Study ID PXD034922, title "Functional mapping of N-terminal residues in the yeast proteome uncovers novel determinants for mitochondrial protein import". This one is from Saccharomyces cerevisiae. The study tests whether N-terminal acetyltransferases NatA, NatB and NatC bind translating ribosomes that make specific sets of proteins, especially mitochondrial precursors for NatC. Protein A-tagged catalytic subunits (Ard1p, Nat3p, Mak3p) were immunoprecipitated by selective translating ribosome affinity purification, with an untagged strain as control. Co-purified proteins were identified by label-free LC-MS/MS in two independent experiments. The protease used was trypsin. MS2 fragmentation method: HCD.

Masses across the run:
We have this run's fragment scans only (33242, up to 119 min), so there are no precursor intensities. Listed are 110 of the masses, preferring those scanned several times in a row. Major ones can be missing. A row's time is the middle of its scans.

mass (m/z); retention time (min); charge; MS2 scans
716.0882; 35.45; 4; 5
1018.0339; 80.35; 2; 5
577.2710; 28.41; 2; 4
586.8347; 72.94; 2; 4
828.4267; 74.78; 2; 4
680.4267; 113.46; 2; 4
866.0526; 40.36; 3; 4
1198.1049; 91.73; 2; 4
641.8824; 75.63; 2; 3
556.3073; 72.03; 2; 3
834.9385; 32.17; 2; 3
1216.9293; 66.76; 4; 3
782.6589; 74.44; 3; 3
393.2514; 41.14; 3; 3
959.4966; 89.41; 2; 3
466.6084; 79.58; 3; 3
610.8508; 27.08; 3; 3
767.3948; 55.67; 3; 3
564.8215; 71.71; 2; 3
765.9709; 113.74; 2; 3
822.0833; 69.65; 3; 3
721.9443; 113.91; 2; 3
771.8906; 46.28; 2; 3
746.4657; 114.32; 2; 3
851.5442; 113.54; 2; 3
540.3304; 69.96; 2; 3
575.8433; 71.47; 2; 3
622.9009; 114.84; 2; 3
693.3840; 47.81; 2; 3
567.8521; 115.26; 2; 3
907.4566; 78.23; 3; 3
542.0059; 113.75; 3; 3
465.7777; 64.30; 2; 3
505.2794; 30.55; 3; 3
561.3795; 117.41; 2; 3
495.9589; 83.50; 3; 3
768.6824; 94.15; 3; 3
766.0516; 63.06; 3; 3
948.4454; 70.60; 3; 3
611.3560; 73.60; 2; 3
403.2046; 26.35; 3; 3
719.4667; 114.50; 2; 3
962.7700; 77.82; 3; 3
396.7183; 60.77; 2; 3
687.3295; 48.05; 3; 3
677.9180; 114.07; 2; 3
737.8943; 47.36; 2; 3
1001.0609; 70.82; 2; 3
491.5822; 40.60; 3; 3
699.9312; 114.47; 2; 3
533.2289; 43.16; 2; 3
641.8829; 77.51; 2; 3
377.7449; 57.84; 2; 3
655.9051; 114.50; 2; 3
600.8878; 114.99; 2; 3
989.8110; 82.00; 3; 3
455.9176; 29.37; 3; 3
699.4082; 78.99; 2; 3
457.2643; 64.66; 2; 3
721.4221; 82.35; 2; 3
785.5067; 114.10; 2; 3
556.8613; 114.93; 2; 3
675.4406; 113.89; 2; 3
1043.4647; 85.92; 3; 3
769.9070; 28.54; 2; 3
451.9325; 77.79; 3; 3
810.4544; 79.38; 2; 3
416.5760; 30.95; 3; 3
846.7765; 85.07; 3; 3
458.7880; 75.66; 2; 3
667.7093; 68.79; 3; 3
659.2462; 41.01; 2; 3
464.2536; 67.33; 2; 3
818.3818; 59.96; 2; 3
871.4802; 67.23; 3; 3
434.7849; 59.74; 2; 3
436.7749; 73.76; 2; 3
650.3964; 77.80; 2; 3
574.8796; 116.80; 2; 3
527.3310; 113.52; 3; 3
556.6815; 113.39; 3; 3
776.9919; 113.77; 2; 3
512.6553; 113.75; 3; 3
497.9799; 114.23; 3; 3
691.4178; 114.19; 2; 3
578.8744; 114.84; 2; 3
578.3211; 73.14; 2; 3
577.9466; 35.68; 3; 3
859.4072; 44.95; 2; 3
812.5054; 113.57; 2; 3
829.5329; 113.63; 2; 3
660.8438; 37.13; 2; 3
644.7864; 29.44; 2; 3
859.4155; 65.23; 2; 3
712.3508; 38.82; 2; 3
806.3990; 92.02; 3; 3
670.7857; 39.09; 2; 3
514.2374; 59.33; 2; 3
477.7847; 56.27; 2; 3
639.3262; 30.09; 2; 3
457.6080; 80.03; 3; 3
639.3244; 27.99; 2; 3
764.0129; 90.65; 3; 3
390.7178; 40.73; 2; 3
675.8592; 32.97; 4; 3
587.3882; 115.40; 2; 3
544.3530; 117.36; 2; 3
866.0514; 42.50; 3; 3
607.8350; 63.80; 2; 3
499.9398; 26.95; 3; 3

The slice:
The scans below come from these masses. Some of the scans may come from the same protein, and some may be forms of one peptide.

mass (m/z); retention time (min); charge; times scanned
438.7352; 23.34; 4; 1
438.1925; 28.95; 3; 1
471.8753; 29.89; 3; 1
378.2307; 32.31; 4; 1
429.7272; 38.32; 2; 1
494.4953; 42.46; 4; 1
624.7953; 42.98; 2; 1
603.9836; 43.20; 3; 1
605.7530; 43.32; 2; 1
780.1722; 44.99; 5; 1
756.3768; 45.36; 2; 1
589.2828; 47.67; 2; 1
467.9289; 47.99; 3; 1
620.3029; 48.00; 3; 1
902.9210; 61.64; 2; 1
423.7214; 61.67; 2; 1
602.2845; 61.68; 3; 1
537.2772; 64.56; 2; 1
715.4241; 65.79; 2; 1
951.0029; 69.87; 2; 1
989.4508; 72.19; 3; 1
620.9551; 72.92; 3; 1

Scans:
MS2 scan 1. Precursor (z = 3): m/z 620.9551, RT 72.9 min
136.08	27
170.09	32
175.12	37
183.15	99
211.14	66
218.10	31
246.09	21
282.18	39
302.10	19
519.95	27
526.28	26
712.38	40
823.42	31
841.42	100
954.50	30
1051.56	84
Peptide call: NMADDFNPLENYFIR picked at isotope +2
P(correct): 90%
Identified fragments: 175.12 y(1); 712.38 y(5); 841.42 y(6); 954.50 y(7); 1051.56 y(8); 526.28 y(8)^2; 246.09 b(2); 823.42 y(6)-H2O; 218.10 a(2); 183.15 int PL-CO; 211.14 int PL; 302.10 int ADD; 136.08 Y immonium

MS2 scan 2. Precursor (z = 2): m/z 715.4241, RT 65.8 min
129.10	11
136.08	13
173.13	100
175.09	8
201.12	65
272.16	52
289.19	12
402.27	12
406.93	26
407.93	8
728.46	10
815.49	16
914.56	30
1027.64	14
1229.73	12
Peptide call: TVAMLVSNVLLAAK
P(correct): 99%
Identified fragments: 289.19 y(3); 402.27 y(4); 728.46 y(7); 815.49 y(8); 914.56 y(9); 1027.64 y(10); 1229.73 y(12); 201.12 b(2); 272.16 b(3); 129.10 y(1)-H2O; 173.13 a(2)

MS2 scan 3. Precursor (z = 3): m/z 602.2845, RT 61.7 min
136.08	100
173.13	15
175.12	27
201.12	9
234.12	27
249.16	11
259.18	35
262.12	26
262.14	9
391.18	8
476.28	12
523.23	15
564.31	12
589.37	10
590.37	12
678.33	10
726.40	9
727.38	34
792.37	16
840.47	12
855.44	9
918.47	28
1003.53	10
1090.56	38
Peptide call: NFNFLYDVNSSIEDK
P(correct): 90%
Identified fragments: 262.14 y(2); 391.18 y(3); 678.33 y(6); 792.37 y(7); 262.12 b(2); 523.23 b(4); 234.12 a(2); 173.13 int SI-CO; 201.12 int SI; 136.08 Y immonium

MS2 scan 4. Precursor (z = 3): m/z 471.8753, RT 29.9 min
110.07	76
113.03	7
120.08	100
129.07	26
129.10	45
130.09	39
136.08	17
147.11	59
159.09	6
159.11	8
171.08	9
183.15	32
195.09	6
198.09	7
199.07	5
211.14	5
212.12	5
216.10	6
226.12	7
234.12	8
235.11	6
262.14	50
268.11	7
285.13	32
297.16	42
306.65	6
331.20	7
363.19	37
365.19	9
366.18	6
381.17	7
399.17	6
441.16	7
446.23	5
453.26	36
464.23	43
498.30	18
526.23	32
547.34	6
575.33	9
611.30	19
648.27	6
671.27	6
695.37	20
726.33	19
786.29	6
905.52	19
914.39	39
Peptide call: TNFHGMDFTTDK
P(correct): 99%
Identified fragments: 147.11 y(1); 262.14 y(2); 363.19 y(3); 464.23 y(4); 611.30 y(5); 726.33 y(6); 914.39 y(8); 526.23 y(9)^2; 216.10 b(2); 129.10 y(1)-H2O; 130.09 y(1)-NH3; 446.23 y(4)-H2O; 648.27 y(11)-NH3^2; 198.09 b(2)-H2O; 199.07 b(2)-NH3; 786.29 b(7)-NH3; 195.09 int HG; 285.13 int FH; 399.17 int NFH; 441.16 int HGMD; 110.07 H immonium; 120.08 F immonium

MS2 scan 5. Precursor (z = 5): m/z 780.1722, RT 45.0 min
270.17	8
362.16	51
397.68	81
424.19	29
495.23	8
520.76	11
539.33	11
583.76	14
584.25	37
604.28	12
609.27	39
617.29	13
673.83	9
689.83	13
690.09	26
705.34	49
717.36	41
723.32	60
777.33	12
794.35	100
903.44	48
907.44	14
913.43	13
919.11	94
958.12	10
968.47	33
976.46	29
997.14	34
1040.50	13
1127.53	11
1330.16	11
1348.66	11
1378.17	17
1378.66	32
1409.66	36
Peptide call: HSQAANNAISFPN[Deamidated]NYQARPEYIPNASHWLNNNSR
P(correct): 30%
Alternative assignments: HSQAANNAISFPNN[Deamidated]YQARPEYIPNASHWLNNNSR (confidence 30%); HSQAANNAISFPNNYQARPEYIPNASHWLNNNSR picked at isotope +1 (confidence 25%); HSQAANNAISFPNNYQ[Deamidated]ARPEYIPNASHWLNNNSR (confidence 5%)
Deamidation and a 13C precursor both add about 1 Da.
Identified fragments (top candidate): 604.28 y(5); 717.36 y(6); 903.44 y(7); 1040.50 y(8); 520.76 y(8)^2; 1127.53 y(9); 1409.66 y(12); 705.34 y(12)^2; 1378.66 y(23)^2; 968.47 y(24)^3; 424.19 b(4); 495.23 b(5); 609.27 b(6); 723.32 b(7); 362.16 b(7)^2; 794.35 b(8); 397.68 b(8)^2; 907.44 b(9); 777.33 b(8)-NH3; 976.46 b(10)-H2O

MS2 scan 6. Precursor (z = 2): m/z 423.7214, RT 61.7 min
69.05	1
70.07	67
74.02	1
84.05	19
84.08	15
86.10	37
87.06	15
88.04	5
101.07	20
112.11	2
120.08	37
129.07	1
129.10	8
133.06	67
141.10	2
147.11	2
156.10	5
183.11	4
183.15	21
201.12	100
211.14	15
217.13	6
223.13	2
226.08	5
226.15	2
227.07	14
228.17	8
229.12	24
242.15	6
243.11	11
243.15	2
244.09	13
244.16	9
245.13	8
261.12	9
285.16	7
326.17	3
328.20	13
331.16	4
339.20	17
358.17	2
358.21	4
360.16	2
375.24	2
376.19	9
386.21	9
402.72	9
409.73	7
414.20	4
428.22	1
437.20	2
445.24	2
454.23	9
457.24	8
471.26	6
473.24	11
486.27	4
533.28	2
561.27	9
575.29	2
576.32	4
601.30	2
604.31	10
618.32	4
Peptide call: DIFPLQN
P(correct): 95%
Identified fragments: 133.06 y(1); 261.12 y(2); 471.26 y(4); 618.32 y(5); 229.12 b(2); 376.19 b(3); 473.24 b(4); 243.11 y(2)-H2O; 244.09 y(2)-NH3; 454.23 y(4)-NH3; 601.30 y(5)-NH3; 358.17 b(3)-H2O; 88.04 a(1); 201.12 a(2); 445.24 a(4); 183.15 int PL-CO; 211.14 int PL; 217.13 int FP-CO; 242.15 int LQ; 245.13 int FP; 339.20 int PLQ; 358.21 int IFP; 486.27 int FPLQ; 70.07 P immonium; 84.05 Q-NH3 immonium; 86.10 L/I immonium; 87.06 N immonium; 101.07 Q immonium; 120.08 F immonium

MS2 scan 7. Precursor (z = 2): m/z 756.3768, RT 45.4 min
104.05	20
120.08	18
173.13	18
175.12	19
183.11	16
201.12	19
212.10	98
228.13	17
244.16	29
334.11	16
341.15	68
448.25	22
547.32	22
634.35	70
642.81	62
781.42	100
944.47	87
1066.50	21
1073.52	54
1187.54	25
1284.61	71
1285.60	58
Peptide call: LNPNEYFSVTTAR
P(correct): 99%
Identified fragments: 175.12 y(1); 448.25 y(4); 547.32 y(5); 634.35 y(6); 781.42 y(7); 944.47 y(8); 1073.52 y(9); 1284.61 y(11); 642.81 y(11)^2; 228.13 b(2); 173.13 int VT-CO; 183.11 int VT-H2O; 201.12 int VT; 212.10 int NP; 341.15 int PNE; 120.08 F immonium

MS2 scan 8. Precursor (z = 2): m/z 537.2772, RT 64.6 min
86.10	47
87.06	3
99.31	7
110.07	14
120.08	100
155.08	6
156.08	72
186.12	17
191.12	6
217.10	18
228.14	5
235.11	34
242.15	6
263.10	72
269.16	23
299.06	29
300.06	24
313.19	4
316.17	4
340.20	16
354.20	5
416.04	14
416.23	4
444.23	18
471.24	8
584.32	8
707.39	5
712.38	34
Peptide call: FDVGALMALH
P(correct): 99%
Identified fragments: 156.08 y(1); 269.16 y(2); 340.20 y(3); 471.24 y(4); 584.32 y(5); 712.38 y(7); 263.10 b(2); 235.11 a(2); 228.14 int VGA; 242.15 int GAL; 316.17 int ALM; 86.10 L/I immonium; 110.07 H immonium; 120.08 F immonium

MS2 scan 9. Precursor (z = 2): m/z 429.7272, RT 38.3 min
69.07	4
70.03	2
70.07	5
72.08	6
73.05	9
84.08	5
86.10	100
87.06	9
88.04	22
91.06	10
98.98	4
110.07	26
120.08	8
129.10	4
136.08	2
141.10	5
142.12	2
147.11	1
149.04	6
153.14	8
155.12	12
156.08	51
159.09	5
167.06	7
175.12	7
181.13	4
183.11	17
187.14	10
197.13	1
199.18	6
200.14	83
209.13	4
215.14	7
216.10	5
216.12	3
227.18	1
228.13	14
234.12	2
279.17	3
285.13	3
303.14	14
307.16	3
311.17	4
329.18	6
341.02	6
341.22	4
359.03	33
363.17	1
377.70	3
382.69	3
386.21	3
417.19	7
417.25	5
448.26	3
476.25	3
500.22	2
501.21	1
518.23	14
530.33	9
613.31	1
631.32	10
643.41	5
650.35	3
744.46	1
Peptide call: NLLTNFH
P(correct): 98%
Identified fragments: 156.08 y(1); 303.14 y(2); 417.19 y(3); 518.23 y(4); 631.32 y(5); 228.13 b(2); 341.22 b(3); 285.13 y(2)-H2O; 500.22 y(4)-H2O; 501.21 y(4)-NH3; 613.31 y(5)-H2O; 87.06 a(1); 200.14 a(2); 187.14 int LT-CO; 197.13 int LT-H2O; 199.18 int LL-CO; 215.14 int LT; 216.10 int TN; 227.18 int LL; 311.17 int LTN-H2O; 329.18 int LTN; 363.17 int TNF; 476.25 int LTNF; 86.10 L/I immonium; 110.07 H immonium; 120.08 F immonium

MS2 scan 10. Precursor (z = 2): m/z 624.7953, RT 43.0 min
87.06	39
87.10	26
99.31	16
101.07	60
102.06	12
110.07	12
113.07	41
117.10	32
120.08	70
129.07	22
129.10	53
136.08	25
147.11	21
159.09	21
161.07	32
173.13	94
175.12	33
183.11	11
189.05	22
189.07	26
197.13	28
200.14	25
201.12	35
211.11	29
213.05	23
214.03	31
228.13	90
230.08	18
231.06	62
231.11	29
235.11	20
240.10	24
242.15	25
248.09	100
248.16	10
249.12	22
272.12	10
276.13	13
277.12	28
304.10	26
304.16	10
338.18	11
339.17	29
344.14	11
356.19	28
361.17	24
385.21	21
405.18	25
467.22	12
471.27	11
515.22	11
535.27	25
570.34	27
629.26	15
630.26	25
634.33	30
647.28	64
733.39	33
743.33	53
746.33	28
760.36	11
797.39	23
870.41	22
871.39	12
Peptide call: QFEQNLQIND
P(correct): 99%
Identified fragments: 248.09 y(2); 361.17 y(3); 276.13 b(2); 405.18 b(3); 647.28 b(5); 760.36 b(6); 230.08 y(2)-H2O; 231.06 y(2)-NH3; 344.14 y(3)-NH3; 515.22 b(4)-H2O; 629.26 b(5)-H2O; 743.33 b(6)-NH3; 870.41 b(7)-H2O; 871.39 b(7)-NH3; 101.07 a(1); 356.19 int QNL; 87.06 N immonium; 102.06 E immonium; 120.08 F immonium

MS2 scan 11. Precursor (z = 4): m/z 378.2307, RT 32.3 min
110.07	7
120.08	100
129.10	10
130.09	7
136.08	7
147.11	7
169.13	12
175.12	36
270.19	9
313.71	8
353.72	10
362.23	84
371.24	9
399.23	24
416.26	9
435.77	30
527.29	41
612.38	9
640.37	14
Peptide call: RIEQLFPVRPVR
P(correct): 99%
Identified fragments: 175.12 y(1); 371.24 y(3); 313.71 y(5)^2; 362.23 y(6)^2; 435.77 y(7)^2; 270.19 b(2); 399.23 b(3); 527.29 b(4); 640.37 b(5); 353.72 y(6)-NH3^2; 612.38 a(5); 120.08 F immonium

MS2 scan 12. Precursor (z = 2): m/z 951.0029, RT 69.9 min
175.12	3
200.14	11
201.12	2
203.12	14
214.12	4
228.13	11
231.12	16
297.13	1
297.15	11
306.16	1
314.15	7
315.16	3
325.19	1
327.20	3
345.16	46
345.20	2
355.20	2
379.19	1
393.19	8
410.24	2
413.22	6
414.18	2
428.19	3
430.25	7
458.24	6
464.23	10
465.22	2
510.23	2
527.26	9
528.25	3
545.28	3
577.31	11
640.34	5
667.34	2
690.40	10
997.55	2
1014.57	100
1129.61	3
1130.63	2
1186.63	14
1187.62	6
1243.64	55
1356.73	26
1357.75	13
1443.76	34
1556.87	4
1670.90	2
Peptide call: MVNLSLGGDPNLILASMR
P(correct): 99%
Identified fragments: 175.12 y(1); 306.16 y(2); 393.19 y(3); 464.23 y(4); 577.31 y(5); 690.40 y(6); 1014.57 y(9); 1129.61 y(10); 1186.63 y(11); 1243.64 y(12); 1356.73 y(13); 1443.76 y(14); 1670.90 y(16); 231.12 b(2); 345.16 b(3); 458.24 b(4); 545.28 b(5); 997.55 y(9)-NH3; 527.26 b(5)-H2O; 528.25 b(5)-NH3; 640.34 b(6)-H2O; 203.12 a(2); 430.25 a(4); 200.14 int NL-CO; 201.12 int LS; 214.12 int VN; 228.13 int NL; 297.15 int NLS-H2O; 315.16 int NLS; 325.19 int PNL; 327.20 int VNL

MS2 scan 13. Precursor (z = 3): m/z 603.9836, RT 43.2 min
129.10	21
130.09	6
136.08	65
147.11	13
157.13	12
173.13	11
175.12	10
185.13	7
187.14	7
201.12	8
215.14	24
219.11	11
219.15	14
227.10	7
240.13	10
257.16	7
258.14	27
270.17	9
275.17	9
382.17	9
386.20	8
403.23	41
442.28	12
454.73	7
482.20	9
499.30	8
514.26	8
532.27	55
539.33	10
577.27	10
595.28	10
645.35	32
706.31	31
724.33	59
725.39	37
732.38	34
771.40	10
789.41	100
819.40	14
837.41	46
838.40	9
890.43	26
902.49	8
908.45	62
Peptide call: ETNHLEIALGSIEGAQK
P(correct): 99%
Identified fragments: 147.11 y(1); 275.17 y(2); 403.23 y(4); 532.27 y(5); 645.35 y(6); 732.38 y(7); 789.41 y(8); 902.49 y(9); 482.20 b(4); 595.28 b(5); 724.33 b(6); 837.41 b(7); 908.45 b(8); 454.73 b(8)^2; 129.10 y(1)-H2O; 130.09 y(1)-NH3; 257.16 y(2)-H2O; 258.14 y(2)-NH3; 386.20 y(4)-NH3; 514.26 y(5)-H2O; 771.40 y(8)-H2O; 577.27 b(5)-H2O; 706.31 b(6)-H2O; 819.40 b(7)-H2O; 890.43 b(8)-H2O; 157.13 int IA-CO; 173.13 int SI-CO; 185.13 int IA; 201.12 int SI

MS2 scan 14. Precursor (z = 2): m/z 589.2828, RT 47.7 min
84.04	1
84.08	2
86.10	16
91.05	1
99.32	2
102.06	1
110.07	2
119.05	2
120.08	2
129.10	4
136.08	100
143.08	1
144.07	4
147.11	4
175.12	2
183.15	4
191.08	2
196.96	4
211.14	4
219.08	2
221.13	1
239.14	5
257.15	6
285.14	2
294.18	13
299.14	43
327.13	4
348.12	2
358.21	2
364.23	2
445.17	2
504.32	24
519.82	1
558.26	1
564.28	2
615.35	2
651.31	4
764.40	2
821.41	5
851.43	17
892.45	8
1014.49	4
Peptide call: YYSMEPIFK
P(correct): 99%
Identified fragments: 147.11 y(1); 294.18 y(2); 504.32 y(4); 764.40 y(6); 851.43 y(7); 1014.49 y(8); 327.13 b(2); 129.10 y(1)-H2O; 615.35 y(5)-H2O; 299.14 a(2); 183.15 int PI-CO; 191.08 int SM-CO; 211.14 int PI; 219.08 int SM; 348.12 int SME; 358.21 int PIF; 445.17 int SMEP; 84.04 E-H2O immonium; 84.08 K-NH3 immonium; 86.10 L/I immonium; 102.06 E immonium; 120.08 F immonium; 136.08 Y immonium

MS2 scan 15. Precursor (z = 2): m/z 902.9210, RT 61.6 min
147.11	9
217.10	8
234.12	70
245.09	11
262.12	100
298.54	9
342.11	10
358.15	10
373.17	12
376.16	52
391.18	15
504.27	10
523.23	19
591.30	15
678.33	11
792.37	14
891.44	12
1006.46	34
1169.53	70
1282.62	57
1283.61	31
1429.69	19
Same neutral mass as scan 3, in a different charge state and at about the same time. Recurring here: that scan's b(2), b(4), y(3), y(6) and y(7).
Peptide call: NFNFLYDVNSSIEDK
P(correct): 99%
Identified fragments: 147.11 y(1); 391.18 y(3); 504.27 y(4); 591.30 y(5); 678.33 y(6); 792.37 y(7); 891.44 y(8); 1006.46 y(9); 1169.53 y(10); 1282.62 y(11); 1429.69 y(12); 262.12 b(2); 376.16 b(3); 523.23 b(4); 373.17 y(3)-H2O; 245.09 b(2)-NH3; 358.15 b(3)-H2O; 234.12 a(2)

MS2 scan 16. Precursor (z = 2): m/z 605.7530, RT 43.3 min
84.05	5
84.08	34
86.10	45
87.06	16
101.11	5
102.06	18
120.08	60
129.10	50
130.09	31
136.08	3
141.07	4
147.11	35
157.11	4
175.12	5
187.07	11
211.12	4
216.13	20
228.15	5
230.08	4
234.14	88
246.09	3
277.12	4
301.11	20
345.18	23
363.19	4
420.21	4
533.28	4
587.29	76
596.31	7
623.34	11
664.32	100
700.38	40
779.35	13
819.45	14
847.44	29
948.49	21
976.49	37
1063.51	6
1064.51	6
Peptide call: ADNMDPFNMR
P(correct): 99%
Identified fragments: 175.12 y(1); 420.21 y(3); 664.32 y(5); 779.35 y(6); 187.07 b(2); 301.11 b(3); 157.11 y(1)-H2O; 87.06 N immonium; 120.08 F immonium

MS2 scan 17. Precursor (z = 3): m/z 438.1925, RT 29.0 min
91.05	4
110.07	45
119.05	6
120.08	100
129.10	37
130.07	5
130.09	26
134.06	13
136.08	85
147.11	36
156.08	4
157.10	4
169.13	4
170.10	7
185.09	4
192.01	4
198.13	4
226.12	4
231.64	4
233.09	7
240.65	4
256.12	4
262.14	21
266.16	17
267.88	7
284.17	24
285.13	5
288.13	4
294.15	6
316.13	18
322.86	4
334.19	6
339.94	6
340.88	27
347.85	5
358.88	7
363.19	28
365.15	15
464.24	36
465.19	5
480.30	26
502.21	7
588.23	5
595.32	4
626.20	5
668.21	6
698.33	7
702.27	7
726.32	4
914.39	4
Against scan 4, the neutral mass is about 101.05 Da lighter. Shared peaks include that scan's y(1), y(2), y(3), y(4), y(6) and y(8).
Peptide call: NFHGMDFTTDK
P(correct): 99%
Identified fragments: 147.11 y(1); 262.14 y(2); 363.19 y(3); 464.24 y(4); 726.32 y(6); 914.39 y(8); 702.27 b(6); 129.10 y(1)-H2O; 130.09 y(1)-NH3; 285.13 int FH; 110.07 H immonium; 120.08 F immonium

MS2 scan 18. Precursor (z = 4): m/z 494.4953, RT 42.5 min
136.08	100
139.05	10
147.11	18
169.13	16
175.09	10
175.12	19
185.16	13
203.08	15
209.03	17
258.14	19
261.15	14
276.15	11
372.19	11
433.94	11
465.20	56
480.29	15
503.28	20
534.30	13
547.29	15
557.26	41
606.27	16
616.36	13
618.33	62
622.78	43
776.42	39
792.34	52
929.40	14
Peptide call: KFDVGALMALHGEGSGEEK
P(correct): 99%
Identified fragments: 147.11 y(1); 276.15 y(2); 606.27 y(6); 792.34 y(8); 929.40 y(9); 465.20 y(9)^2; 557.26 y(11)^2; 622.78 y(12)^2; 547.29 b(5); 618.33 b(6); 258.14 y(2)-H2O; 203.08 int MA

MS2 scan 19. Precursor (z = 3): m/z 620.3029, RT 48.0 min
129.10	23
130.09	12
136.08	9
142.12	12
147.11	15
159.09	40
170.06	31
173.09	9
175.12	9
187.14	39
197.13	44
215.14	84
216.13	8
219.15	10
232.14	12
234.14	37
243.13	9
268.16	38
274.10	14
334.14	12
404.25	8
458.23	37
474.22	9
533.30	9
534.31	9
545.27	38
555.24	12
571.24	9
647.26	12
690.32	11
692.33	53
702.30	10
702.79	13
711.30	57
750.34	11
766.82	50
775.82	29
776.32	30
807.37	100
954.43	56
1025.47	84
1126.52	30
Peptide call: unknown

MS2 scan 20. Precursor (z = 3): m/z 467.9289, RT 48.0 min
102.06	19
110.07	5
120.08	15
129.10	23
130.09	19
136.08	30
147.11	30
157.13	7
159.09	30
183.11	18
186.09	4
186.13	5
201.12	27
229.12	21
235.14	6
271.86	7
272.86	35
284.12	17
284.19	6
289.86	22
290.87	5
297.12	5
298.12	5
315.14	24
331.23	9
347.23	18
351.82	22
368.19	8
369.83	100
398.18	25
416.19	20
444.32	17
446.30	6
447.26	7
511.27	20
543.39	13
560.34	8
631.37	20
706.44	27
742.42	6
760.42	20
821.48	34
Peptide call: WQTLIEANVTVK
P(correct): 99%
Identified fragments: 147.11 y(1); 347.23 y(3); 446.30 y(4); 560.34 y(5); 631.37 y(6); 760.42 y(7); 315.14 b(2); 416.19 b(3); 129.10 y(1)-H2O; 130.09 y(1)-NH3; 298.12 b(2)-NH3; 398.18 b(3)-H2O; 511.27 b(4)-H2O; 102.06 E immonium; 159.09 W immonium
Likely also present: LDYVLALK [z=2] - 229.12 b(2); 331.23 y(3); 444.32 y(4); 543.39 y(5); 821.48 y(7)

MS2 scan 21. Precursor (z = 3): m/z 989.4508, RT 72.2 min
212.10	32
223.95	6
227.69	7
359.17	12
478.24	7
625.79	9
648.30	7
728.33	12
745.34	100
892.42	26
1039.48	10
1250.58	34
Peptide call: LLGPNDLDNYSYMGYPNFFPSNENGK
P(correct): 60%
Identified fragments: 648.30 y(6); 745.34 y(7); 892.42 y(8); 1039.48 y(9); 1250.58 y(11); 625.79 y(11)^2; 728.33 y(7)-NH3; 212.10 int PN; 359.17 int PNF

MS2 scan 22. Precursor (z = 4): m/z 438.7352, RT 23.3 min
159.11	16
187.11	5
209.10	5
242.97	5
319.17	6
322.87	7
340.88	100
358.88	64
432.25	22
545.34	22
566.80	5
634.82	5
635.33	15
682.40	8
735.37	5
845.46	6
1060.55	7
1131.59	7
Peptide call: VSPTVHASQYHILSGR
P(correct): 99%
Identified fragments: 319.17 y(3); 432.25 y(4); 545.34 y(5); 682.40 y(6); 845.46 y(7); 1060.55 y(9); 1131.59 y(10); 634.82 y(11)^2; 187.11 b(2); 159.11 a(2)

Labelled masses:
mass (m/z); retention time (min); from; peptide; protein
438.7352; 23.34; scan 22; VSPTVHASQYHILSGR; MIS1
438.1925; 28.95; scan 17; NFHGMDFTTDK; RPS1A (or a close relative)
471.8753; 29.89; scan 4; TNFHGMDFTTDK; RPS1A (or a close relative)
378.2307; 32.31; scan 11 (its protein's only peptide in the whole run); RIEQLFPVRPVR; RPC53 (rests on one peptide)
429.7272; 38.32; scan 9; NLLTNFH; RPS1A (or a close relative)
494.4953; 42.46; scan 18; KFDVGALMALHGEGSGEEK; RPS1A (or a close relative)
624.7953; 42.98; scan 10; QFEQNLQIND; SLF1
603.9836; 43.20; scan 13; ETNHLEIALGSIEGAQK; SLF1
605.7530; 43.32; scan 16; ADNMDPFNMR; PUS7
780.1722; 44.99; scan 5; HSQAANNAISFPN[Deamidated]NYQARPEYIPNASHWLNNNSR (uncertain); SLF1
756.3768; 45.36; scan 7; LNPNEYFSVTTAR; SWI3
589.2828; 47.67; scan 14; YYSMEPIFK; SLF1
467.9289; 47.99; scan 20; WQTLIEANVTVK; RPS1A (or a close relative)
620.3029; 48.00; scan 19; unknown; -
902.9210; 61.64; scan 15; NFNFLYDVNSSIEDK; MIS1
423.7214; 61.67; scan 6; DIFPLQN; RPS1A (or a close relative)
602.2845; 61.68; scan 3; NFNFLYDVNSSIEDK; MIS1
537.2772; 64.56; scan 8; FDVGALMALH; RPS1A (or a close relative)
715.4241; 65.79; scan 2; TVAMLVSNVLLAAK; MIS1
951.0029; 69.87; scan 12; MVNLSLGGDPNLILASMR; SLF1
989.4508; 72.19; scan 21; LLGPNDLDNYSYMGYPNFFPSNENGK (uncertain); SLF1, if the peptide is right
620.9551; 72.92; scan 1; NMADDFNPLENYFIR picked at isotope +2; SLF1

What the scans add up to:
- Scans 1, 5, 10, 12, 13 and 14: 6 peptides of Protein SLF1 (SLF1, Q12034). These scans cover residues 200-233, 262-270, 317-334, 341-372 and 438-447 of its 447 residues. Scan 21 may belong here too.
- Scans 2, 3, 15 and 22: 3 peptides of C-1-tetrahydrofolate synthase, mitochondrial (MIS1, P09440). These scans cover residues 26-41, 308-321 and 852-866 of its 975 residues.
- Scans 4, 6, 8, 9, 17, 18 and 20: 7 peptides of Small ribosomal subunit protein eS1A (RPS1A, P33442). These scans cover residues 95-109, 117-128, 203-209 and 222-240 of its 255 residues. Each could also come from a close relative.